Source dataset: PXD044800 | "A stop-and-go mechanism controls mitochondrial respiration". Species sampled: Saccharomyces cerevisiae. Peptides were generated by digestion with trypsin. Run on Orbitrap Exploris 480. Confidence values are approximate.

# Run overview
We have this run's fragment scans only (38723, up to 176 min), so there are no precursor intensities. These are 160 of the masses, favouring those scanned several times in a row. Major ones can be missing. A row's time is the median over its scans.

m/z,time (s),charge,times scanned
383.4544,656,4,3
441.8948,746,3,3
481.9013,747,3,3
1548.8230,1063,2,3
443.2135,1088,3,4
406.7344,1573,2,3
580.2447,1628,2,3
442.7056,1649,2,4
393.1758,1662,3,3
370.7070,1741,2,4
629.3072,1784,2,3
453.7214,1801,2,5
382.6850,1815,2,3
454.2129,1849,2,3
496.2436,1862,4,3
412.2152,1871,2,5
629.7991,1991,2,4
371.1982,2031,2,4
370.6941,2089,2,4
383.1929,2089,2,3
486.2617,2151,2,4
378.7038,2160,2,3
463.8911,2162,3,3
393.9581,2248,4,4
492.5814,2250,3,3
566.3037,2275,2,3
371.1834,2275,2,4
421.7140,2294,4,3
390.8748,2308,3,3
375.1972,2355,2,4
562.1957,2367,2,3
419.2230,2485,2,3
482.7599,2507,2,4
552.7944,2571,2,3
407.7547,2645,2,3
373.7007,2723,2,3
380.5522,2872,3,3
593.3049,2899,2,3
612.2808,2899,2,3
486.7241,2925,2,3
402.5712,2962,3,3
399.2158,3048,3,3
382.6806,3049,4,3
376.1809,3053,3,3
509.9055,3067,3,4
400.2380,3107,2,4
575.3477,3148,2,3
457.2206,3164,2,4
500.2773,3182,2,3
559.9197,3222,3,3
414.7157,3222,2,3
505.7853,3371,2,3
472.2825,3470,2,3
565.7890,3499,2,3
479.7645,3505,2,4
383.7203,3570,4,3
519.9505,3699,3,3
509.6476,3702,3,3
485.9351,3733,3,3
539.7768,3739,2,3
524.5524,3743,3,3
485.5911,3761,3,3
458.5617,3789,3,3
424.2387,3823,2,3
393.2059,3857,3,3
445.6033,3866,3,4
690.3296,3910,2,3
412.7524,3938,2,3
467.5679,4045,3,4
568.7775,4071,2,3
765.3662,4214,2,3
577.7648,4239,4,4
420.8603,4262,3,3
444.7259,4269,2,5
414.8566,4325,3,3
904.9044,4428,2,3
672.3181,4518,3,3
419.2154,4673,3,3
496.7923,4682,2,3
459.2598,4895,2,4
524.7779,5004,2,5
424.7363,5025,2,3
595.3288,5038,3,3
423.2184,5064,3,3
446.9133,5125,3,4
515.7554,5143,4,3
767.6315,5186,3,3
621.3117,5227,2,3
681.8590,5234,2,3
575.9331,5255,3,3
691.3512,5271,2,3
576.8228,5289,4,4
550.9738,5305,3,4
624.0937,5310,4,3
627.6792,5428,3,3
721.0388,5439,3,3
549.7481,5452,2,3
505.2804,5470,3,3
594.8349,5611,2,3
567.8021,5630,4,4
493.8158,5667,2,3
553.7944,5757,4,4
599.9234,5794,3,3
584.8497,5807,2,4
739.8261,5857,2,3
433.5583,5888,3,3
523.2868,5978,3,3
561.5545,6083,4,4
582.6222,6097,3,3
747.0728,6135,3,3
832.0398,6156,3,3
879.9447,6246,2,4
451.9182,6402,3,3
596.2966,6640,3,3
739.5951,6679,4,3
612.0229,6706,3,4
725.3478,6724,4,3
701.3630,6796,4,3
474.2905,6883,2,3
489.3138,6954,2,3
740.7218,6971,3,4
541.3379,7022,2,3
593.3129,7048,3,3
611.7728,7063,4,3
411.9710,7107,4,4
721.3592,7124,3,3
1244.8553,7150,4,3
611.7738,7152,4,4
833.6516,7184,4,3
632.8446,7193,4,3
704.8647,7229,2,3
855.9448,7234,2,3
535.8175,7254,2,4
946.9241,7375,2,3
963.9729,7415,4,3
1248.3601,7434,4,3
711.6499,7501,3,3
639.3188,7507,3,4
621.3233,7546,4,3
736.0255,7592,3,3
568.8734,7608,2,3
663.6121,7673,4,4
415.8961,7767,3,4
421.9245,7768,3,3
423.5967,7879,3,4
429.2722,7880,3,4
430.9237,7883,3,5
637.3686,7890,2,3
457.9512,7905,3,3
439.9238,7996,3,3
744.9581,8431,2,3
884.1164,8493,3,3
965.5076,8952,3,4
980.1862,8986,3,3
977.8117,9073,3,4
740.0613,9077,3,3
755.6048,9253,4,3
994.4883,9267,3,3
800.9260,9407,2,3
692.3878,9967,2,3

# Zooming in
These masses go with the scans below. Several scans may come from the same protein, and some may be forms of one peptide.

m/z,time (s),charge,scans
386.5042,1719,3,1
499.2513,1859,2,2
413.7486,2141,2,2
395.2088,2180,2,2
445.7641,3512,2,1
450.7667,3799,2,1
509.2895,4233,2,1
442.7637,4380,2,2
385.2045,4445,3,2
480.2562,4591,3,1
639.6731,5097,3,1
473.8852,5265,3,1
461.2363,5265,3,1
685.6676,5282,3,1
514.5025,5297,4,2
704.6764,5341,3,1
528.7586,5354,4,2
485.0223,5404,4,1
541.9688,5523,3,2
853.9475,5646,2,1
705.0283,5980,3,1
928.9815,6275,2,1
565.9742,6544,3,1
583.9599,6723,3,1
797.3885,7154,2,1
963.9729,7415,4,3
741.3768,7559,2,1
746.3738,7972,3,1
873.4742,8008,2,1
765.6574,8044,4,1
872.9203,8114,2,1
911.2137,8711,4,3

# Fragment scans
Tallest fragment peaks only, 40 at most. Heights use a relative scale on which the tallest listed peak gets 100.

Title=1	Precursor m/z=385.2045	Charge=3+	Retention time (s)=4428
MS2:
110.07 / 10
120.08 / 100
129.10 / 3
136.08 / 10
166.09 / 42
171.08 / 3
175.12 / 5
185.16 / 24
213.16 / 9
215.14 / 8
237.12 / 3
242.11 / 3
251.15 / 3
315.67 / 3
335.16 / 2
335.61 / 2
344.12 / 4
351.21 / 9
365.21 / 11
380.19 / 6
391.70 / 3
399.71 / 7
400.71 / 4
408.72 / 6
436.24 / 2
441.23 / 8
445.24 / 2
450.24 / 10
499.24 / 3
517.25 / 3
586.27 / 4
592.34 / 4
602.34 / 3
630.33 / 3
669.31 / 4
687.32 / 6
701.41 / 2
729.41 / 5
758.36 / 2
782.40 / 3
Top candidate: VLEHLHSTAF 0.99
From: Cytochrome b-c1 complex subunit 1, mitochondrial (COR1, P07256)
Fragment ions: 110.07 (immonium H), 120.08 (immonium F), 166.09 (y1), 185.16 (a2), 213.16 (b2), 237.12 (y2), 251.15 (internal HL), 365.21 (b6++), 380.19 (internal LEH), 399.71 (b7-H2O++), 408.72 (b7++), 450.24 (b8-H2O++), 517.25 (internal EHLH), 592.34 (b5), 701.41 (a6), 729.41 (b6)

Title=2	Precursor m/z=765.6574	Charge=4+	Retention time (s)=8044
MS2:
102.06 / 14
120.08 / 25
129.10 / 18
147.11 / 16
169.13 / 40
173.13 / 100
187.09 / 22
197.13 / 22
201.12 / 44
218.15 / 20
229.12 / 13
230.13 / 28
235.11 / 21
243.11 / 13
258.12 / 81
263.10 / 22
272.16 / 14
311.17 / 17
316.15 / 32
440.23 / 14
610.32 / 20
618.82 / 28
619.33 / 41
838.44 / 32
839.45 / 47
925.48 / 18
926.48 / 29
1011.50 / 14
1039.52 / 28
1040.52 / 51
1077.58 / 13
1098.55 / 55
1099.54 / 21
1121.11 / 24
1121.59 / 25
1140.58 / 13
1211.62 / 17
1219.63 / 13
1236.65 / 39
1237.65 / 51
Top candidate: SLDFLNQSFIQQKANLLSSSNFEATKK via the M+1 peak 0.85; else another sequence or form 0.15
From: Cytochrome b-c1 complex subunit 1, mitochondrial (COR1, P07256)
Fragment ions: 102.06 (immonium E), 120.08 (immonium F), 129.10 (y1-H2O), 147.11 (y1), 173.13 (a2), 201.12 (b2), 316.15 (b3), 1011.50 (y9), 1077.58 (y19++), 1098.55 (y10), 1121.11 (y20++), 1211.62 (y11)

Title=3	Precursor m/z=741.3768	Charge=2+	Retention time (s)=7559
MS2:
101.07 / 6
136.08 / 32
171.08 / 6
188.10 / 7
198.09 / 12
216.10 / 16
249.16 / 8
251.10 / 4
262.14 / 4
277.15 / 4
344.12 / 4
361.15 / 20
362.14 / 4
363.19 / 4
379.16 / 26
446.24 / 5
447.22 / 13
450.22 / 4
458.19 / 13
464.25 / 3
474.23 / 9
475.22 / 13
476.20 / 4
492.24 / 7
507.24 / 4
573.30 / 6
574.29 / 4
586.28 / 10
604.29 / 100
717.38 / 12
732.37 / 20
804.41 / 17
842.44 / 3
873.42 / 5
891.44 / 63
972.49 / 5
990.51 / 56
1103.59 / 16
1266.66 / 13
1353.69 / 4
Top candidate: QSYIVSSLPGSTDK 0.99
From: Cytochrome b-c1 complex subunit 1, mitochondrial (COR1, P07256)
Fragment ions: 101.07 (a1), 136.08 (immonium Y), 188.10 (a2), 198.09 (b2-H2O), 216.10 (b2), 249.16 (internal YI-CO), 251.10 (internal SY), 262.14 (y2), 277.15 (internal YI), 361.15 (b3-H2O), 362.14 (b3-NH3), 363.19 (y3), 379.16 (b3), 450.22 (y4), 458.19 (internal PGSTD), 464.25 (a4), 474.23 (b4-H2O), 475.22 (b4-NH3), 492.24 (b4), 507.24 (y5), 573.30 (b5-H2O), 574.29 (b5-NH3), 586.28 (y6-H2O), 604.29 (y6), 717.38 (y7), 732.37 (precursor-H2O++), 804.41 (y8), 873.42 (y9-H2O), 891.44 (y9), 972.49 (y10-H2O), 990.51 (y10), 1103.59 (y11), 1266.66 (y12), 1353.69 (y13)

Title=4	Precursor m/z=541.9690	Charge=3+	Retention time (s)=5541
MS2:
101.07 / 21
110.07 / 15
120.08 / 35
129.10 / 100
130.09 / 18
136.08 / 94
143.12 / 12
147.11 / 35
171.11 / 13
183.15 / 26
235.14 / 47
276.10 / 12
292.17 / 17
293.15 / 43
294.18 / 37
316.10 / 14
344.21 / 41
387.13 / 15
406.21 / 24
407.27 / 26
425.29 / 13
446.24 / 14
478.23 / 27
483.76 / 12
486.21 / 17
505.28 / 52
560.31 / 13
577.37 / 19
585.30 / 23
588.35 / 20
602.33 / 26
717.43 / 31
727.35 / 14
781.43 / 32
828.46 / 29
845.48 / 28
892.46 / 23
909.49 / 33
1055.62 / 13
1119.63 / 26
Top candidate: VYKNPIQGM[Oxidation]AVIFK 0.99
From: Mitochondrial oxaloacetate transport protein (OAC1, P32332)
Fragment ions: 101.07 (immonium Q), 120.08 (immonium F), 129.10 (y1-H2O), 130.09 (y1-NH3), 136.08 (immonium Y), 143.12 (internal AV-CO), 147.11 (y1), 171.11 (internal AV), 235.14 (a2), 276.10 (internal GM[Oxidation]A), 292.17 (internal YK), 293.15 (b5-NH3++), 294.18 (y2), 406.21 (internal YKN), 407.27 (y3), 505.28 (b4), 560.31 (y10++), 577.37 (y5), 585.30 (b5-NH3), 602.33 (b5), 717.43 (y7-CH4SO), 781.43 (y7), 845.48 (y8-CH4SO), 892.46 (y8-NH3), 909.49 (y8), 1055.62 (y10-CH4SO), 1119.63 (y10)

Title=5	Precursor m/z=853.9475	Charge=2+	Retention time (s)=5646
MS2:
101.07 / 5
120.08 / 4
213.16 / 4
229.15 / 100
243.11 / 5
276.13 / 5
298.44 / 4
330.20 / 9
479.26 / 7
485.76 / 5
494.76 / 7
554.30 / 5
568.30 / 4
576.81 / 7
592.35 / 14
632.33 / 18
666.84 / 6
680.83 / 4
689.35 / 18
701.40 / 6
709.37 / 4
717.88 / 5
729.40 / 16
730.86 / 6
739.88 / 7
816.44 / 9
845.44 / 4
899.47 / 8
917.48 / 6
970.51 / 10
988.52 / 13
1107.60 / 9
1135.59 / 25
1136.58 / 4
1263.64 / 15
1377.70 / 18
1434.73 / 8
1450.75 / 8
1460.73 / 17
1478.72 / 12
Relative to scan 1, the neutral mass is about 553.29 Da heavier. The peaks in common include scan 1's b2, b5 and b6.
Top candidate: VLEHLHSTAFQNTPL 0.99
From: Cytochrome b-c1 complex subunit 1, mitochondrial (COR1, P07256)
Fragment ions: 101.07 (immonium Q), 120.08 (immonium F), 213.16 (b2), 229.15 (y2), 243.11 (internal QN), 276.13 (internal FQ), 330.20 (y3), 479.26 (b4), 485.76 (b9-H2O++), 494.76 (b9++), 554.30 (y5-H2O), 568.30 (b10++), 592.35 (b5), 632.33 (b11++), 680.83 (b12-NH3++), 689.35 (b12++), 729.40 (b6), 730.86 (b13-H2O++), 739.88 (b13++), 816.44 (b7), 845.44 (precursor-NH3++), 899.47 (b8-H2O), 917.48 (b8), 970.51 (b9-H2O), 988.52 (b9), 1107.60 (a10), 1135.59 (b10), 1263.64 (b11), 1377.70 (b12), 1450.75 (a13), 1460.73 (b13-H2O), 1478.72 (b13)

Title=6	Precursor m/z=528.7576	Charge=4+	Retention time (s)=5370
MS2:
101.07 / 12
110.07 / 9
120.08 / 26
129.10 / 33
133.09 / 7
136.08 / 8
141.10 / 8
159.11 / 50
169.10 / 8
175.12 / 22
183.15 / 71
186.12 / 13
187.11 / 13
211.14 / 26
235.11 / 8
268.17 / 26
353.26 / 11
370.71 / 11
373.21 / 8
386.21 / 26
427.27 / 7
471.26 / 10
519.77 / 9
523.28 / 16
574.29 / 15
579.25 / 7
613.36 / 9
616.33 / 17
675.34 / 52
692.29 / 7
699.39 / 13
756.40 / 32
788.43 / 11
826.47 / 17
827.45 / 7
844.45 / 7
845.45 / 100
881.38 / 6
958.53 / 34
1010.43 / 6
Top candidate: SVLK[Carbamidomethyl]QVQDFEENDHPNR 0.70; else another sequence or form 0.30
From: Cytochrome b-c1 complex subunit 1, mitochondrial (COR1, P07256), if the peptide is right
Fragment ions: 101.07 (immonium Q), 110.07 (immonium H), 120.08 (immonium F), 159.11 (a2), 169.10 (b2-H2O), 175.12 (y1), 187.11 (b2), 386.21 (y3), 427.27 (internal LK[Carbamidomethyl]Q), 523.28 (y4), 579.25 (y9++), 613.36 (b5), 616.33 (b10++), 692.29 (y11-NH3++), 881.38 (y7), 1010.43 (y8)

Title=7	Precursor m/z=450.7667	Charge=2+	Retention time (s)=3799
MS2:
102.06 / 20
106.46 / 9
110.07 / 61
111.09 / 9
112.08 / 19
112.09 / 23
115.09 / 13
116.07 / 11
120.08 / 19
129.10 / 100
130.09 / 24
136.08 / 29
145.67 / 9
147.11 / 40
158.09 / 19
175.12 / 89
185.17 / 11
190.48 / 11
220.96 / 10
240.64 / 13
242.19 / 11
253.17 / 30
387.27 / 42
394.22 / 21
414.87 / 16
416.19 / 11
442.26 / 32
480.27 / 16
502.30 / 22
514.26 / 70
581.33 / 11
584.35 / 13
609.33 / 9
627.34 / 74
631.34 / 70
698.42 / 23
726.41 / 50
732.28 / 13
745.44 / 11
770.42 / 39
Top candidate: KVGNDIVR 0.45; else KVGNDLVR 0.45
Mass alone cannot separate the I and L versions.
From: Multidrug transporter (PDR5, A6ZNZ7) (or a close relative)
Fragment ions under the best match: 112.09 (immonium R-NH3), 158.09 (y1-NH3), 175.12 (y1), 387.27 (y3), 442.26 (precursor-NH3++), 502.30 (y4), 514.26 (b5), 627.34 (b6), 698.42 (a7), 726.41 (b7)

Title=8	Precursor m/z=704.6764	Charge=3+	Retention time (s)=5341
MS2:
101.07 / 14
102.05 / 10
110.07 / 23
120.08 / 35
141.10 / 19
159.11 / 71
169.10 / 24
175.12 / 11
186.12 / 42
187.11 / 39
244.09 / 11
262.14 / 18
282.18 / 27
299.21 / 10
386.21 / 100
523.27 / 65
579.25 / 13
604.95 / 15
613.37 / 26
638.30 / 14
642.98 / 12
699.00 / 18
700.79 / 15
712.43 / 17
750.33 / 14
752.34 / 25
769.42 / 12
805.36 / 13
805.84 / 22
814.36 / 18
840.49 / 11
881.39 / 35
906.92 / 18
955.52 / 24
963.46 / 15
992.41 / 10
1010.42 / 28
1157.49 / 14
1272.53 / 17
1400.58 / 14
Top candidate: SVLK[Carbamidomethyl]QVQDFEENDHPNR 0.90
From: Cytochrome b-c1 complex subunit 1, mitochondrial (COR1, P07256)
Fragment ions: 101.07 (immonium Q), 102.05 (immonium E), 110.07 (immonium H), 120.08 (immonium F), 159.11 (a2), 169.10 (b2-H2O), 175.12 (y1), 187.11 (b2), 244.09 (internal QD), 262.14 (y4++), 282.18 (b3-H2O), 299.21 (internal LK[Carbamidomethyl]), 386.21 (y3), 523.27 (y4), 579.25 (y9++), 613.37 (b5), 638.30 (y5), 699.00 (precursor-NH3+++), 700.79 (y11++), 712.43 (b6), 750.33 (y12++), 752.34 (y6), 805.36 (y13-H2O++), 805.84 (y13-NH3++), 814.36 (y13++), 840.49 (b7), 881.39 (y7), 906.92 (y14++), 955.52 (b8), 963.46 (y15++), 992.41 (y8-H2O), 1010.42 (y8), 1157.49 (y9), 1272.53 (y10), 1400.58 (y11)

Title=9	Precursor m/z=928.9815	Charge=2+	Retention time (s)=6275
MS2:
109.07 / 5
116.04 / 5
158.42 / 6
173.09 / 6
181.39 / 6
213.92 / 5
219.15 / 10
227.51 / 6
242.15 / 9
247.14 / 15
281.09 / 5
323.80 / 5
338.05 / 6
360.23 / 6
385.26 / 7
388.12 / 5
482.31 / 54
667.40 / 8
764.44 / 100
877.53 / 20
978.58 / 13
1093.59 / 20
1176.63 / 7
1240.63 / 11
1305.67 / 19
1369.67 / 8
Top candidate: VFLQEM[Oxidation]DTLPGQPPLR 0.99
From: Protein PET122, mitochondrial (PET122, P10355)
Fragment ions: 219.15 (a2), 242.15 (internal LQ), 247.14 (b2), 360.23 (b3), 385.26 (y3), 482.31 (y4), 667.40 (y6), 764.44 (y7), 877.53 (y8), 978.58 (y9), 1093.59 (y10), 1176.63 (y11-CH4SO), 1240.63 (y11), 1305.67 (y12-CH4SO), 1369.67 (y12)

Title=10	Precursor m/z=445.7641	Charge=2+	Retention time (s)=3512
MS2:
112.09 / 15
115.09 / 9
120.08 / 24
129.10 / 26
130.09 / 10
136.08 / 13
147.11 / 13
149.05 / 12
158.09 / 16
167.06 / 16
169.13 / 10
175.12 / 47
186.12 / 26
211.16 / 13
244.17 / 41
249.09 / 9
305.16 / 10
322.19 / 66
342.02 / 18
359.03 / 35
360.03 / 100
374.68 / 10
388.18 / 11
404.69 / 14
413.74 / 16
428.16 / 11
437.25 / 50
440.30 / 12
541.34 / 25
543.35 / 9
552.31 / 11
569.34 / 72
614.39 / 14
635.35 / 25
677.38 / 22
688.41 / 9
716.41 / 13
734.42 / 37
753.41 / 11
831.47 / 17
Top candidate: RVLAEFR 0.99
From: Protein PET122, mitochondrial (PET122, P10355)
Fragment ions: 112.09 (immonium R-NH3), 120.08 (immonium F), 158.09 (y1-NH3), 175.12 (y1), 305.16 (y2-NH3), 322.19 (y2), 437.25 (precursor-NH3++), 440.30 (b4), 541.34 (a5), 552.31 (b5-NH3), 569.34 (b5), 635.35 (y5), 688.41 (a6), 716.41 (b6), 734.42 (y6)

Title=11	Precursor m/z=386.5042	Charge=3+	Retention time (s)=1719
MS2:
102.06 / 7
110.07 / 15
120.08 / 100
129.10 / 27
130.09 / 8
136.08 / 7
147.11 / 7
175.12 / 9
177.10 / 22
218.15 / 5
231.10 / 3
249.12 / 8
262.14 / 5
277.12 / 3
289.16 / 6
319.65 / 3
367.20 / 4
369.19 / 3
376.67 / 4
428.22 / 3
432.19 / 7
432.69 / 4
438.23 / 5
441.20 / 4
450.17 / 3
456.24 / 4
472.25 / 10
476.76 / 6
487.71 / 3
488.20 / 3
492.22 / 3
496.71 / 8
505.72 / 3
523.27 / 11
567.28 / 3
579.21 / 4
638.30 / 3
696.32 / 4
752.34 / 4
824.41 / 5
Against scan 8, the neutral mass is about 954.52 Da lighter. The peaks in common include scan 8's y1, y4, y4++, y5 and y6.
Top candidate: FEENDHPNR 0.99
From: Cytochrome b-c1 complex subunit 1, mitochondrial (COR1, P07256)
Fragment ions: 102.06 (immonium E), 110.07 (immonium H), 120.08 (immonium F), 175.12 (y1), 249.12 (a2), 262.14 (y4++), 277.12 (b2), 289.16 (y2), 319.65 (y5++), 369.19 (y3-NH3), 376.67 (y6++), 432.19 (y7-H2O++), 432.69 (y7-NH3++), 441.20 (y7++), 496.71 (y8-H2O++), 505.72 (y8++), 523.27 (y4), 638.30 (y5), 752.34 (y6)

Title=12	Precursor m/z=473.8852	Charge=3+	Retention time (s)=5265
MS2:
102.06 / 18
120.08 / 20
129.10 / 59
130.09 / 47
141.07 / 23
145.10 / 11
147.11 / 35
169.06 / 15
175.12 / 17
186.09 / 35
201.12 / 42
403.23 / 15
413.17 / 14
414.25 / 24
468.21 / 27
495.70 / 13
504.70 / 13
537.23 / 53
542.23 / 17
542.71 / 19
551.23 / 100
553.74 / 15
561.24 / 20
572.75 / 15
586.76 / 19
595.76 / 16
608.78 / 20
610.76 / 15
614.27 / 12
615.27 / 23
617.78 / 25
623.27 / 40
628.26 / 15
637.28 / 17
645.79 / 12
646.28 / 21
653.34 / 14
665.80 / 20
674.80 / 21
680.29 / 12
Top candidate: ANLLSSSNFEATK, carrying a calcium ion in place of two protons (+37.947 Da) at an undetermined site 0.40; else another sequence or form 0.60
From: Cytochrome b-c1 complex subunit 1, mitochondrial (COR1, P07256), if the peptide is right
Fragment ions: 120.08 (immonium F), 129.10 (y1-H2O), 130.09 (y1-NH3), 147.11 (y1), 169.06 (b2-NH3), 186.09 (b2), 468.21 (precursor-NH3+++), 495.70 (y9-H2O++), 504.70 (y9++), 561.24 (y10++), 608.78 (y11-H2O++), 617.78 (y11++), 665.80 (y12-H2O++), 674.80 (y12++)

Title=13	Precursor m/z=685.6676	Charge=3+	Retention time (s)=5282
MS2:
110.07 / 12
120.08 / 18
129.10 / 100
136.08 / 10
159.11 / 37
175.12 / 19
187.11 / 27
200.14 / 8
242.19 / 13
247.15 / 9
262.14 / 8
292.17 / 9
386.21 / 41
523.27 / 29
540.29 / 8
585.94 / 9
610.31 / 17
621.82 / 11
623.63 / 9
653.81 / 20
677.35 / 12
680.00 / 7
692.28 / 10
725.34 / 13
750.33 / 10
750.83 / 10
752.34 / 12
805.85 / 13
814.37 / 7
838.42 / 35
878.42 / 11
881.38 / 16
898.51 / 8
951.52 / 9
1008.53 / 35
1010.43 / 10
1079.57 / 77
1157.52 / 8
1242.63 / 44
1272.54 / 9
Relative to scan 8, this peptide measures about 57.03 Da lighter. Recurring here: scan 8's y4, y4++, y6, y7, y8, y10, y12++ and y13++. Shifted by that mass, divided by the ion's charge: that scan's b8 to 898.51, y14++ to 878.42.
Top candidate: SVLKQVQDFEENDHPNR 0.99
From: Cytochrome b-c1 complex subunit 1, mitochondrial (COR1, P07256)
Fragment ions: 110.07 (immonium H), 120.08 (immonium F), 159.11 (a2), 175.12 (y1), 187.11 (b2), 242.19 (internal LK), 262.14 (y4++), 386.21 (y3), 523.27 (y4), 585.94 (y14+++), 623.63 (y15+++), 680.00 (precursor-NH3+++), 692.28 (y11-NH3++), 750.33 (y12++), 750.83 (y12++ M+1), 752.34 (y6), 805.85 (y13-NH3++), 814.37 (y13++), 878.42 (y14++), 881.38 (y7), 898.51 (b8), 1010.43 (y8), 1157.52 (y9), 1272.54 (y10)

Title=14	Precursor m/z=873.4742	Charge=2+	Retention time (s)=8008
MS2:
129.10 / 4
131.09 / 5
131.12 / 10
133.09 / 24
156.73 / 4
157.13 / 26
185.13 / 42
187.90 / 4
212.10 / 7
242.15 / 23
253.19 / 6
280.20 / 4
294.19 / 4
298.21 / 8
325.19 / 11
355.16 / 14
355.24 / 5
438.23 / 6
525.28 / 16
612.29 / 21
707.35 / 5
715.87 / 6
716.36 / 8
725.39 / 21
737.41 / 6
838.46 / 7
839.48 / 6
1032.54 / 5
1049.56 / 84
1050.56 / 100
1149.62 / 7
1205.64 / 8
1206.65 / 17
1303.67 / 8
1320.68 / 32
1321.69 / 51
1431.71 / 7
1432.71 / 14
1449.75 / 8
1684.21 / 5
Top candidate: ALLQNGVPN[Deamidated]ILSSSGFK 0.75; else ALLQN[Deamidated]GVPNILSSSGFK 0.15
Same sequence; the site is what is uncertain.
From: Small ribosomal subunit protein mS42 (RSM26, P47141)
Fragment ions under the best match: 129.10 (y1-H2O), 157.13 (a2), 185.13 (b2), 242.15 (internal LQ), 280.20 (b3-H2O), 294.19 (y2), 298.21 (b3), 438.23 (y4), 525.28 (y5), 612.29 (y6), 715.87 (y14-H2O++), 716.36 (y14-NH3++), 725.39 (y7), 838.46 (y8), 1032.54 (y10-H2O), 1050.56 (y10), 1149.62 (y11), 1206.65 (y12), 1303.67 (y13-NH3), 1320.68 (y13), 1321.69 (y13 M+1), 1431.71 (y14-NH3)

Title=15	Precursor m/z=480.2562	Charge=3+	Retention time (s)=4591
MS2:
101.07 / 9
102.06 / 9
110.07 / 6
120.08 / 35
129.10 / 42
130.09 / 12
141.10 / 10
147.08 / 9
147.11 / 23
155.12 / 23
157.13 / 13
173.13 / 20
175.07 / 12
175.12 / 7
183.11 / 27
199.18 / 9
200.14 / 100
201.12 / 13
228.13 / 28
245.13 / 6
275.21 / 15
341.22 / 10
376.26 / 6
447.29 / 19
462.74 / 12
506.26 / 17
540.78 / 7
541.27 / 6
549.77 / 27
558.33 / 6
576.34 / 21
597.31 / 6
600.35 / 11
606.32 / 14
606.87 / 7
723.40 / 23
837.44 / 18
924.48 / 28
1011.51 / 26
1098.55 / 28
Top candidate: NLLSSSNFEATKK 0.99
From: Cytochrome b-c1 complex subunit 1, mitochondrial (COR1, P07256)
Fragment ions: 102.06 (immonium E), 120.08 (immonium F), 129.10 (y1-H2O), 130.09 (y1-NH3), 147.08 (internal SS-CO), 147.11 (y1), 173.13 (internal LS-CO), 175.07 (internal SS), 183.11 (internal LS-H2O), 200.14 (a2), 201.12 (internal LS), 228.13 (b2), 275.21 (y2), 341.22 (b3), 376.26 (y3), 447.29 (y4), 462.74 (y8++), 506.26 (y9++), 540.78 (y10-H2O++), 541.27 (y10-NH3++), 549.77 (y10++), 558.33 (y5-H2O), 576.34 (y5), 597.31 (y11-H2O++), 606.32 (y11++), 723.40 (y6), 837.44 (y7), 924.48 (y8), 1011.51 (y9), 1098.55 (y10)

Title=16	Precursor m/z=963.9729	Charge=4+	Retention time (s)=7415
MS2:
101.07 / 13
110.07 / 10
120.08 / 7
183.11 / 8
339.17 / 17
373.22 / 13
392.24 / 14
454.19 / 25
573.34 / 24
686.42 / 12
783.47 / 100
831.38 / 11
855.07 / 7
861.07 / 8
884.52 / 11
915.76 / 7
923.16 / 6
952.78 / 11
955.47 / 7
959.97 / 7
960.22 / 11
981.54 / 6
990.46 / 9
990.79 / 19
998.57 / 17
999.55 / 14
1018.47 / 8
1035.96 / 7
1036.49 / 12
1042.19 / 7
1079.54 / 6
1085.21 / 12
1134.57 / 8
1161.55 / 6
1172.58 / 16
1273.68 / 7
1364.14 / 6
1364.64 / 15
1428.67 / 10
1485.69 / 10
Top candidate: [Gln->pyro-Glu]-QVQDFEENDHPNRVLEHLHSTAFQNTPLSLPTR 0.90
From: Cytochrome b-c1 complex subunit 1, mitochondrial (COR1, P07256)
Fragment ions: 101.07 (immonium Q), 110.07 (immonium H), 120.08 (immonium F), 183.11 (a2), 339.17 (b3), 373.22 (y3), 392.24 (y7++), 454.19 (b4), 573.34 (y5), 686.42 (y6), 783.47 (y7), 884.52 (y8), 981.54 (y9-NH3), 990.46 (b25+++), 990.79 (b25+++ M+1), 998.57 (y9), 1035.96 (b17++), 1273.68 (y11), 1364.14 (b23++), 1364.64 (b23++ M+1)

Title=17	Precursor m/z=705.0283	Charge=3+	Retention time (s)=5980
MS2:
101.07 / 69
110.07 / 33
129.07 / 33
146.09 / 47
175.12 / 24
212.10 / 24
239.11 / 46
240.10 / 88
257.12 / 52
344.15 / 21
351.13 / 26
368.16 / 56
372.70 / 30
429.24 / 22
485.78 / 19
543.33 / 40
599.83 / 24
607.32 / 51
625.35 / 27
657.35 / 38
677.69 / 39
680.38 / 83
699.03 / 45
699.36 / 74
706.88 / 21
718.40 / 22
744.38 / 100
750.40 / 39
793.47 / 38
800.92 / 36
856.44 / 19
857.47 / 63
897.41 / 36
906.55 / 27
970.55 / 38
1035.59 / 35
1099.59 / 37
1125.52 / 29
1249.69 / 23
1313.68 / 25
Top candidate: QQQQTSVDVELLHTM[Oxidation]LAR 0.99
From: Protein PET122, mitochondrial (PET122, P10355)
Fragment ions: 101.07 (a1), 110.07 (immonium H), 175.12 (y1), 239.11 (b2-H2O), 240.10 (b2-NH3), 257.12 (b2), 344.15 (internal DVE), 368.16 (b3-NH3), 372.70 (y6++), 429.24 (y7++), 485.78 (y8++), 543.33 (y5-CH4SO), 599.83 (y10++), 607.32 (y5), 625.35 (y11-CH4SO++), 657.35 (y11++), 680.38 (y6-CH4SO), 699.03 (precursor-H2O+++), 699.36 (precursor-NH3+++), 706.88 (y12++), 718.40 (y13-CH4SO++), 744.38 (y6), 750.40 (y13++), 793.47 (y7-CH4SO), 800.92 (y14++), 856.44 (y15-NH3++), 857.47 (y7), 897.41 (b8-H2O), 906.55 (y8-CH4SO), 970.55 (y8), 1035.59 (y9-CH4SO), 1099.59 (y9), 1125.52 (b10-H2O), 1249.69 (y11-CH4SO), 1313.68 (y11)

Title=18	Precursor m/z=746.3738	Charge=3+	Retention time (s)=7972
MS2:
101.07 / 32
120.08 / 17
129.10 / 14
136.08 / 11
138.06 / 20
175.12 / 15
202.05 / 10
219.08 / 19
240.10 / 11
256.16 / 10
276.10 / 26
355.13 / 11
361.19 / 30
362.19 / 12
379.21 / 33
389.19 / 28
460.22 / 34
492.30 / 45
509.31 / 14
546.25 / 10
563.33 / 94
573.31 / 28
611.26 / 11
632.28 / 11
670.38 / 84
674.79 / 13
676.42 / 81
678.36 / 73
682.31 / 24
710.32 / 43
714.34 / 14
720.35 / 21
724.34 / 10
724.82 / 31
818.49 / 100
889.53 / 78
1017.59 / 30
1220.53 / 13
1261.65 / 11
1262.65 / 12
Top candidate: AM[Oxidation]GIALM[Oxidation]QQDEQAAALALFGR 0.99
From: Protein PET122, mitochondrial (PET122, P10355)
Fragment ions: 101.07 (immonium Q), 120.08 (immonium F), 175.12 (y1), 219.08 (b2), 256.16 (internal AAL), 276.10 (b3), 361.19 (a4), 362.19 (y3-NH3), 379.21 (y3), 389.19 (b4), 460.22 (b5), 492.30 (y4), 509.31 (b6-CH4SO), 563.33 (y5), 573.31 (b6), 676.42 (y6), 720.35 (b7), 818.49 (y8), 889.53 (y9), 1017.59 (y10), 1220.53 (b11), 1261.65 (y12), 1262.65 (y12 M+1)

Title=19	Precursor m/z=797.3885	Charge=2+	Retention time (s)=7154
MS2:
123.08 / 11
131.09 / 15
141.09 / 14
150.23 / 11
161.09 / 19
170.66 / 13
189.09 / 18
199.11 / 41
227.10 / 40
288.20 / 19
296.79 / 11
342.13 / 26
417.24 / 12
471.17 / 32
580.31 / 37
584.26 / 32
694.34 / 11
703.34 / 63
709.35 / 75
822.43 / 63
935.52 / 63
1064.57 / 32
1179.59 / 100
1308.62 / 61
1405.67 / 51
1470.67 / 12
Top candidate: TSPEDELIEYELR 0.99
From: Protein PET122, mitochondrial (PET122, P10355)
Fragment ions: 161.09 (a2), 189.09 (b2), 199.11 (internal PE-CO), 227.10 (internal PE), 288.20 (y2), 342.13 (internal PED), 417.24 (y3), 471.17 (internal PEDE), 580.31 (y4), 584.26 (internal PEDEL), 694.34 (y11-H2O++), 703.34 (y11++), 709.35 (y5), 822.43 (y6), 935.52 (y7), 1064.57 (y8), 1179.59 (y9), 1308.62 (y10), 1405.67 (y11)

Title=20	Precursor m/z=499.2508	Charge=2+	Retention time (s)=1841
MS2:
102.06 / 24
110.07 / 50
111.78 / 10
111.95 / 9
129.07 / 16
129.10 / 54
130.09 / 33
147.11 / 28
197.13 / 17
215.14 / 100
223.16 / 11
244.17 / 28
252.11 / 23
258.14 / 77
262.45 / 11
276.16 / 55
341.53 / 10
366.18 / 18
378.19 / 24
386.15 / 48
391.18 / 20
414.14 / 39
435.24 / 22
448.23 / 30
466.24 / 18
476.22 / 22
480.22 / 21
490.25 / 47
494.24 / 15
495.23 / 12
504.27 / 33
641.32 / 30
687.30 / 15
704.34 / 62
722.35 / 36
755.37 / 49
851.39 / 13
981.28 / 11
Top candidate: EINHLDEK 0.99
From: Mitochondrial DnaJ homolog 2 (MDJ2, P42834)
Fragment ions: 102.06 (a1), 110.07 (immonium H), 129.10 (y1-H2O), 130.09 (y1-NH3), 147.11 (y1), 215.14 (a2), 252.11 (internal NH), 258.14 (y2-H2O), 276.16 (y2), 366.18 (internal HLD), 378.19 (y6++), 391.18 (y3), 466.24 (a4), 476.22 (b4-H2O), 480.22 (internal NHLD), 490.25 (precursor-H2O++), 494.24 (b4), 504.27 (y4), 641.32 (y5), 704.34 (b6-H2O), 722.35 (b6), 755.37 (y6), 851.39 (b7)

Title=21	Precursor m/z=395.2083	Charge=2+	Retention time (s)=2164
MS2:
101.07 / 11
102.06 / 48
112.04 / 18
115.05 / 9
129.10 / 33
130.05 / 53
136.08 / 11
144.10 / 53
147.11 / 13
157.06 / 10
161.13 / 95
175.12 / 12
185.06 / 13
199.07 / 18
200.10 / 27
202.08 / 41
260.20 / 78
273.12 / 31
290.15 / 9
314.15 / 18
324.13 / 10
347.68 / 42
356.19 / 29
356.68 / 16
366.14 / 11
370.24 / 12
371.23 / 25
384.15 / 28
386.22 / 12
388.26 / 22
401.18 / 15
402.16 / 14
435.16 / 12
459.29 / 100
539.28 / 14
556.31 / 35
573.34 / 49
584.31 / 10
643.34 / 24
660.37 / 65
Top candidate: ENSAVAAK 0.55; else ESNAVAAK 0.40
The order of two neighbouring residues is in doubt.
From: Cytochrome b-c1 complex subunit 1, mitochondrial (COR1, P07256), if the peptide is right
Fragment ions under the best match: 102.06 (a1), 129.10 (y1-H2O), 147.11 (y1), 273.12 (internal NSA), 370.24 (y4-H2O), 371.23 (y4-NH3), 384.15 (b4-H2O), 388.26 (y4), 402.16 (b4), 459.29 (y5), 643.34 (y7-NH3), 660.37 (y7)

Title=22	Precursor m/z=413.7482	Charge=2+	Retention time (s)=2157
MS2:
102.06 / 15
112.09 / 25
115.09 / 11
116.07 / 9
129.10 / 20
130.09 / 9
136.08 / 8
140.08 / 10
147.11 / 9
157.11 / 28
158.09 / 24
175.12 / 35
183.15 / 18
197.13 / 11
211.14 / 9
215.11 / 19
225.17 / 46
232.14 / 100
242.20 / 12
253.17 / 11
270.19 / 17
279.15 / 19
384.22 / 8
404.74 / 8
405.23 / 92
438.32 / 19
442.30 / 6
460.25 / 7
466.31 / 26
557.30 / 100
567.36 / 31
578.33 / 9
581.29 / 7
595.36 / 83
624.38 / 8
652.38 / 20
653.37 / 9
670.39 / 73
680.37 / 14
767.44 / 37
Top candidate: RLPVEGR 0.99
From: Protein PET122, mitochondrial (PET122, P10355)
Fragment ions: 102.06 (immonium E), 112.09 (immonium R-NH3), 157.11 (y1-H2O), 158.09 (y1-NH3), 175.12 (y1), 183.15 (internal LP-CO), 197.13 (internal PV), 211.14 (internal LP), 215.11 (y2-NH3), 232.14 (y2), 242.20 (a2), 253.17 (b2-NH3), 270.19 (b2), 279.15 (y5++), 404.74 (precursor-H2O++), 405.23 (precursor-NH3++), 438.32 (a4), 460.25 (y4), 466.31 (b4), 557.30 (y5), 567.36 (a5), 578.33 (b5-NH3), 595.36 (b5), 624.38 (a6), 652.38 (b6), 670.39 (y6)

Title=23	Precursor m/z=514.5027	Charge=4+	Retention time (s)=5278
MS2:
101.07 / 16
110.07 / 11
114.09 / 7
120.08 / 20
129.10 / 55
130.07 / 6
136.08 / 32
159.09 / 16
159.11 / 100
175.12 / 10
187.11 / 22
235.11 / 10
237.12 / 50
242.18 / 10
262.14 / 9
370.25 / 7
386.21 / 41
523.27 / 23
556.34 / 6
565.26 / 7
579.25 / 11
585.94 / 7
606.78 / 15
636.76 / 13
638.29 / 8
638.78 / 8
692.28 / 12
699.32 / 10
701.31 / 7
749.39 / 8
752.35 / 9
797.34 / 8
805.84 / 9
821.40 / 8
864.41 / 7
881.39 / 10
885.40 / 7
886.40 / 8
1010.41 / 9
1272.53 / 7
Same neutral mass as scan 13, at another charge and at about the same time. The peaks in common include scan 13's y3, y4, y4++, y6, y7, y8, y10 and y14+++.
Top candidate: SVLKQVQDFEENDHPNR 0.99
From: Cytochrome b-c1 complex subunit 1, mitochondrial (COR1, P07256)
Fragment ions: 101.07 (immonium Q), 110.07 (immonium H), 120.08 (immonium F), 159.11 (a2), 175.12 (y1), 187.11 (b2), 242.18 (internal LK), 262.14 (y4++), 370.25 (internal LKQ), 386.21 (y3), 523.27 (y4), 556.34 (b5), 579.25 (y9++), 585.94 (y14+++), 636.76 (y10++), 638.29 (y5), 692.28 (y11-NH3++), 752.35 (y6), 805.84 (y13-NH3++), 881.39 (y7), 1010.41 (y8), 1272.53 (y10)

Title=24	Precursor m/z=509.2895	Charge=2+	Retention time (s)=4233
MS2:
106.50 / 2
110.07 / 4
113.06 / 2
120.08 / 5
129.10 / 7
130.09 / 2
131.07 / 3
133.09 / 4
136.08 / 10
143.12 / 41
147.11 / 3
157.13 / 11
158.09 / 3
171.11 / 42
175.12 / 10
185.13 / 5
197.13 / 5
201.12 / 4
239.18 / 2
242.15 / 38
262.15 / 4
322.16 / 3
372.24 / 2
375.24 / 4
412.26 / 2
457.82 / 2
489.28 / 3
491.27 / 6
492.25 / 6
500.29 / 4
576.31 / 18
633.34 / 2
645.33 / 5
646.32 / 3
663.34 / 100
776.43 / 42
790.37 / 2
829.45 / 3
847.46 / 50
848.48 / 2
Top candidate: GLALSSNISR 0.99
From: Cytochrome b-c1 complex subunit 1, mitochondrial (COR1, P07256)
Fragment ions: 143.12 (a2), 157.13 (internal LA-CO), 158.09 (y1-NH3), 171.11 (b2), 175.12 (y1), 185.13 (internal LA), 201.12 (internal LS), 242.15 (b3), 262.15 (y2), 375.24 (y3), 489.28 (y4), 500.29 (precursor-H2O++), 576.31 (y5), 645.33 (y6-H2O), 646.32 (y6-NH3), 663.34 (y6), 776.43 (y7), 829.45 (y8-H2O), 847.46 (y8)

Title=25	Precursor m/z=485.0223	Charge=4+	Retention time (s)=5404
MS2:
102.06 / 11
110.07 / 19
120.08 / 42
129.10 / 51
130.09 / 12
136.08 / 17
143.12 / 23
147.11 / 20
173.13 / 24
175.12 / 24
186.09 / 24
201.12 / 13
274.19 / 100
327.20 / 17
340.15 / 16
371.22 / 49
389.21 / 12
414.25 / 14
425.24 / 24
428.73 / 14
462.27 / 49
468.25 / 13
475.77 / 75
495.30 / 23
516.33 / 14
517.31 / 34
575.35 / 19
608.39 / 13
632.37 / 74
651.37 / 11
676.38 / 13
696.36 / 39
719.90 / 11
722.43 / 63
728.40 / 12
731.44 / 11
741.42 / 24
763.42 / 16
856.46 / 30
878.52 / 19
Top candidate: ANLLSSSNFEATKKSVLK 0.90
From: Cytochrome b-c1 complex subunit 1, mitochondrial (COR1, P07256)
Fragment ions: 102.06 (immonium E), 120.08 (immonium F), 129.10 (y1-H2O), 130.09 (y1-NH3), 147.11 (y1), 186.09 (b2), 676.38 (y12++), 719.90 (y13++), 763.42 (y14++)

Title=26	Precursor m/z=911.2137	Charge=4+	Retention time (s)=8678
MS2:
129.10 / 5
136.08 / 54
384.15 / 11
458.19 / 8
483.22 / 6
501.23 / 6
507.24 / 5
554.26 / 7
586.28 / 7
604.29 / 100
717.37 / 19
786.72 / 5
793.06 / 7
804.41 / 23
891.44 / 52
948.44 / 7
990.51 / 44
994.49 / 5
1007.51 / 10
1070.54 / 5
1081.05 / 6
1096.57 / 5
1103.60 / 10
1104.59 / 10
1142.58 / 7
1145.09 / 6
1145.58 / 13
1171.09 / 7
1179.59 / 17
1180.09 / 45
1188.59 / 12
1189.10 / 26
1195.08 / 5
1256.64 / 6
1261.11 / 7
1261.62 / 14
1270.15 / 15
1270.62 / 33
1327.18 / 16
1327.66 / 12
Relative to scan 3, this peptide measures about 2160.09 Da heavier. Recurring here: that scan's y5, y6, y7, y8, y9, y10 and y11.
Top candidate: ENSAVAAKEGLALSSNISRDFQSYIVSSLPGSTDK 0.90
From: Cytochrome b-c1 complex subunit 1, mitochondrial (COR1, P07256)
Fragment ions: 129.10 (y1-H2O), 136.08 (immonium Y), 384.15 (b4-H2O), 458.19 (internal PGSTD), 483.22 (b5-H2O), 501.23 (b5), 507.24 (y5), 554.26 (b6-H2O), 586.28 (y6-H2O), 604.29 (y6), 717.37 (y7), 804.41 (y8), 891.44 (y9), 990.51 (y10), 1007.51 (b20++), 1070.54 (b11), 1081.05 (b21++), 1103.60 (y11), 1104.59 (y32+++), 1142.58 (y21-NH3++), 1145.09 (b22++), 1179.59 (b23-H2O++), 1180.09 (b23-NH3++), 1188.59 (b23++), 1189.10 (b23++ M+1), 1261.11 (b24-H2O++), 1261.62 (b24-NH3++), 1270.15 (b24++)

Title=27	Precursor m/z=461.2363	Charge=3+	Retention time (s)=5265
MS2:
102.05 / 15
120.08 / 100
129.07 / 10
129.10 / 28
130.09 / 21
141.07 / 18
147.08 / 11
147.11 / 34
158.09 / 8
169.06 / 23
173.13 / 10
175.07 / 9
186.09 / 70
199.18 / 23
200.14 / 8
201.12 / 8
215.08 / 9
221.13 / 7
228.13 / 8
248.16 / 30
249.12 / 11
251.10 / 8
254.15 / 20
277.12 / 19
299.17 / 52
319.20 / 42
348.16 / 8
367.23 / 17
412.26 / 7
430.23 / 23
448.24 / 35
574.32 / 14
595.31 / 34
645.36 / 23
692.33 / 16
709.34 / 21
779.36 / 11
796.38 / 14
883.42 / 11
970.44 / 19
Top candidate: ANLLSSSNFEATK 0.99
From: Cytochrome b-c1 complex subunit 1, mitochondrial (COR1, P07256)
Fragment ions: 102.05 (immonium E), 120.08 (immonium F), 129.10 (y1-H2O), 130.09 (y1-NH3), 147.08 (internal SS-CO), 147.11 (y1), 158.09 (a2), 169.06 (b2-NH3), 173.13 (internal LS-CO), 175.07 (internal SS), 186.09 (b2), 200.14 (internal NL-CO), 201.12 (internal LS), 228.13 (internal NL), 248.16 (y2), 249.12 (internal FE-CO), 277.12 (internal FE), 299.17 (b3), 319.20 (y3), 348.16 (internal FEA), 412.26 (b4), 430.23 (y4-H2O), 448.24 (y4), 595.31 (y5), 692.33 (y6-NH3), 709.34 (y6), 779.36 (y7-NH3), 796.38 (y7), 883.42 (y8), 970.44 (y9)

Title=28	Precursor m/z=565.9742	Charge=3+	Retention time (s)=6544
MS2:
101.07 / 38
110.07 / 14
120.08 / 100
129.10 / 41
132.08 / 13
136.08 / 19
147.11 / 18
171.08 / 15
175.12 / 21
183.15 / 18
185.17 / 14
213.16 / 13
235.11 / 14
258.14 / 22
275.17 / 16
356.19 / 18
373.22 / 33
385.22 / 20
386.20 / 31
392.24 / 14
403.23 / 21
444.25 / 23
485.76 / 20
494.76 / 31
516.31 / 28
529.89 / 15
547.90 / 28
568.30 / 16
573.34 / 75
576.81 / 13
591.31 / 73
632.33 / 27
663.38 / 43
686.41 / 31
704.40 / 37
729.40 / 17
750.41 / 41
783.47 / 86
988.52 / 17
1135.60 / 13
Top candidate: KSLDFLNQSFIQQK 0.99
From: Cytochrome b-c1 complex subunit 1, mitochondrial (COR1, P07256)
Fragment ions: 101.07 (immonium Q), 120.08 (immonium F), 129.10 (y1-H2O), 147.11 (y1), 258.14 (y2-NH3), 275.17 (y2), 356.19 (internal LNQ), 385.22 (y3-H2O), 386.20 (y3-NH3), 403.23 (y3), 444.25 (b4), 516.31 (y4), 591.31 (b5), 663.38 (y5), 704.40 (b6), 750.41 (y6)

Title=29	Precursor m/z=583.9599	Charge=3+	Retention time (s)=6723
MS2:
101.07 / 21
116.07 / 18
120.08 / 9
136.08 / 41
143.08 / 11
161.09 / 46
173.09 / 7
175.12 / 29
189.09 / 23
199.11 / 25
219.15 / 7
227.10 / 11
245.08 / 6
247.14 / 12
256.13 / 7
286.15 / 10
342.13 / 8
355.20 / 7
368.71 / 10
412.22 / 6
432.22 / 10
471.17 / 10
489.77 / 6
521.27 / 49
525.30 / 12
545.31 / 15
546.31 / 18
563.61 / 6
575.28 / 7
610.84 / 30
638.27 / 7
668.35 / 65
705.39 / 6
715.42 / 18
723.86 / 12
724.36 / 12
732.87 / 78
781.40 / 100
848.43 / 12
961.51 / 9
Top candidate: TSPEDELIEYELRR 0.99
From: Protein PET122, mitochondrial (PET122, P10355)
Fragment ions: 136.08 (immonium Y), 161.09 (a2), 175.12 (y1), 189.09 (b2), 199.11 (internal PE-CO), 227.10 (internal PE), 245.08 (internal ED), 342.13 (internal PED), 368.71 (y5++), 471.17 (internal PEDE), 489.77 (y7++), 521.27 (y12+++), 546.31 (y8++), 610.84 (y9++), 668.35 (y10++), 723.86 (y11-H2O++), 724.36 (y11-H2O++ M+1), 732.87 (y11++), 781.40 (y12++), 848.43 (y6-NH3), 961.51 (y7-NH3)

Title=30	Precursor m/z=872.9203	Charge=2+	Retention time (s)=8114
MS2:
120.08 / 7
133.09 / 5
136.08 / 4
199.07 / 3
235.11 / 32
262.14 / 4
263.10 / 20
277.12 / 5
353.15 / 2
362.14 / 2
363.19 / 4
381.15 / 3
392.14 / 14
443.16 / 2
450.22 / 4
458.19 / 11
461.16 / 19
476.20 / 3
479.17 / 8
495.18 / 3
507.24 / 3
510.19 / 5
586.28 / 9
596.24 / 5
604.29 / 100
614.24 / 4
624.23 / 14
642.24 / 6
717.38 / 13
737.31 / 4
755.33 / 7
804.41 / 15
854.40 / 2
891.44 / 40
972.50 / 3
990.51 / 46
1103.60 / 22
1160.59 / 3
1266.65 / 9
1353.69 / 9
Compared with scan 3, this peptide measures about 263.09 Da heavier. Recurring here: scan 3's y6, y7, y8, y9, y10, y11, y12 and y13. Shifted by that mass: scan 3's b2 to 479.17 (b4 here), b3 to 642.24 (b5 here), b4 to 755.33 (b6 here).
Top candidate: DFQ[Deamidated]SYIVSSLPGSTDK 0.99
From: Cytochrome b-c1 complex subunit 1, mitochondrial (COR1, P07256)
Fragment ions: 120.08 (immonium F), 136.08 (immonium Y), 235.11 (a2), 262.14 (y2), 263.10 (b2), 277.12 (internal FQ[Deamidated]), 363.19 (y3), 392.14 (b3), 450.22 (y4), 458.19 (internal PGSTD), 461.16 (b4-H2O), 479.17 (b4), 507.24 (y5), 586.28 (y6-H2O), 604.29 (y6), 614.24 (a5), 624.23 (b5-H2O), 642.24 (b5), 717.38 (y7), 737.31 (b6-H2O), 755.33 (b6), 804.41 (y8), 854.40 (b7), 891.44 (y9), 972.50 (y10-H2O), 990.51 (y10), 1103.60 (y11), 1266.65 (y12), 1353.69 (y13)

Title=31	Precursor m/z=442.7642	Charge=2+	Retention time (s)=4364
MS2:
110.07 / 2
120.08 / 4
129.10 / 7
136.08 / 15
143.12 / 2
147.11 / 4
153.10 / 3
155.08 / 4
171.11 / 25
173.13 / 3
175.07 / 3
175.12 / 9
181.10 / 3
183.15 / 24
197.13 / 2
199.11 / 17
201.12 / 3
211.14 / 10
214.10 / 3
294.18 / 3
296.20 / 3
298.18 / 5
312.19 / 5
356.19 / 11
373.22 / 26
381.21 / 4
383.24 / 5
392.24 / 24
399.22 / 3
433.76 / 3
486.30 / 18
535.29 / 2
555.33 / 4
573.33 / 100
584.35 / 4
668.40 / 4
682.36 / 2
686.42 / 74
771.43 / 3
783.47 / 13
Against scan 16, this peptide measures about 2968.35 Da lighter. Recurring here: that scan's y3, y5, y6, y7 and y7++.
Top candidate: TPLSLPTR 0.99
From: Cytochrome b-c1 complex subunit 1, mitochondrial (COR1, P07256)
Fragment ions: 171.11 (a2), 173.13 (internal LS-CO), 175.12 (y1), 181.10 (b2-H2O), 183.15 (internal PL-CO), 199.11 (b2), 201.12 (internal LS), 211.14 (internal PL), 294.18 (b3-H2O), 298.18 (internal PLS), 312.19 (b3), 356.19 (y3-NH3), 373.22 (y3), 381.21 (b4-H2O), 383.24 (y7-H2O++), 392.24 (y7++), 399.22 (b4), 433.76 (precursor-H2O++), 486.30 (y4), 555.33 (y5-H2O), 573.33 (y5), 668.40 (y6-H2O), 686.42 (y6), 783.47 (y7)

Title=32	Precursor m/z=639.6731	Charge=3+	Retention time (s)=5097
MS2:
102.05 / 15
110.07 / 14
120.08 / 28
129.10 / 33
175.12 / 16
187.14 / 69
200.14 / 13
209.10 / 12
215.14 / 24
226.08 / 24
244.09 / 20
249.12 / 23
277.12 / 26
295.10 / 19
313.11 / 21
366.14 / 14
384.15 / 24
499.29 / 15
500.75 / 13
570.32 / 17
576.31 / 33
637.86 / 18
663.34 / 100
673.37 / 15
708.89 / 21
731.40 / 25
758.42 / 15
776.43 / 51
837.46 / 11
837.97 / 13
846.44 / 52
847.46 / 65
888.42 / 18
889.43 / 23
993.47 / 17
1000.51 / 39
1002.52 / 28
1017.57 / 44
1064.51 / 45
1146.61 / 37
Compared with scan 24, this peptide measures about 899.43 Da heavier. Shared peaks include that scan's y1, y5, y6, y7 and y8.
Top candidate: ENSAVAAKEGLALSSNISR 0.99
From: Cytochrome b-c1 complex subunit 1, mitochondrial (COR1, P07256)
Fragment ions: 102.05 (a1), 175.12 (y1), 200.14 (internal AK), 226.08 (b2-H2O), 244.09 (b2), 313.11 (b3-H2O), 384.15 (b4-H2O), 576.31 (y5), 637.86 (y12++), 663.34 (y6), 673.37 (y13++), 708.89 (y14++), 758.42 (y15++), 776.43 (y7), 837.46 (y17++), 837.97 (y17++ M+1), 847.46 (y8), 1017.57 (y10), 1146.61 (y11)

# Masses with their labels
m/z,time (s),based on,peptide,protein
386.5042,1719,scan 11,FEENDHPNR,COR1
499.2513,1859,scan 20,EINHLDEK,MDJ2
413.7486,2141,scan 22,RLPVEGR,PET122
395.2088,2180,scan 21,ENSAVAAK (uncertain),"COR1, if the peptide is right"
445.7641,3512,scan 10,RVLAEFR,PET122
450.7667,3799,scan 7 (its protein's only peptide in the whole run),KVGNDIVR (I or L uncertain),PDR5 (or a close relative) (rests on one peptide)
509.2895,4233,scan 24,GLALSSNISR,COR1
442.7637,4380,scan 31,TPLSLPTR,COR1
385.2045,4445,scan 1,VLEHLHSTAF,COR1
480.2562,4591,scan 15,NLLSSSNFEATKK,COR1
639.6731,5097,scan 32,ENSAVAAKEGLALSSNISR,COR1
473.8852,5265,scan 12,"ANLLSSSNFEATK plus a calcium ion in place of two protons (+37.947 Da), site not determined (only a guess)","COR1, if the peptide is right"
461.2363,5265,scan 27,ANLLSSSNFEATK,COR1
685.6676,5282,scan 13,SVLKQVQDFEENDHPNR,COR1
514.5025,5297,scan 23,SVLKQVQDFEENDHPNR,COR1
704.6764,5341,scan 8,SVLK[Carbamidomethyl]QVQDFEENDHPNR,COR1
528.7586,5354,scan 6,SVLK[Carbamidomethyl]QVQDFEENDHPNR (uncertain),"COR1, if the peptide is right"
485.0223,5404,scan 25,ANLLSSSNFEATKKSVLK,COR1
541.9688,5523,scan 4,VYKNPIQGM[Oxidation]AVIFK,OAC1
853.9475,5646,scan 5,VLEHLHSTAFQNTPL,COR1
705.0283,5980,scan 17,QQQQTSVDVELLHTM[Oxidation]LAR,PET122
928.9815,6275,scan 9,VFLQEM[Oxidation]DTLPGQPPLR,PET122
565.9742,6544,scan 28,KSLDFLNQSFIQQK,COR1
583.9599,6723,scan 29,TSPEDELIEYELRR,PET122
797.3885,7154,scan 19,TSPEDELIEYELR,PET122
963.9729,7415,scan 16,[Gln->pyro-Glu]-QVQDFEENDHPNRVLEHLHSTAFQNTPLSLPTR,COR1
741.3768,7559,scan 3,QSYIVSSLPGSTDK,COR1
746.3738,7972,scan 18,AM[Oxidation]GIALM[Oxidation]QQDEQAAALALFGR,PET122
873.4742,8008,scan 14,ALLQNGVPN[Deamidated]ILSSSGFK (site uncertain),RSM26
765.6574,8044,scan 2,SLDFLNQSFIQQKANLLSSSNFEATKK via the M+1 peak,COR1
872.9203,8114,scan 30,DFQ[Deamidated]SYIVSSLPGSTDK,COR1
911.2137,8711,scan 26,ENSAVAAKEGLALSSNISRDFQSYIVSSLPGSTDK,COR1

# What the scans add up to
- Scans 1, 2, 3, 5, 8, 11, 13, 15, 16, 23, 24, 25, 26, 27, 28, 30, 31 and 32: 16 peptides of Cytochrome b-c1 complex subunit 1, mitochondrial (COR1, P07256). These scans cover residues 81-179 of its 457 residues. Scans 6, 12 and 21 may belong here too.
- Scans 9, 10, 17, 18, 19, 22 and 29: 7 peptides of Protein PET122, mitochondrial (PET122, P10355). These scans cover residues 35-52, 74-80, 114-127, 149-164, 174-194 and 224-230 of its 254 residues.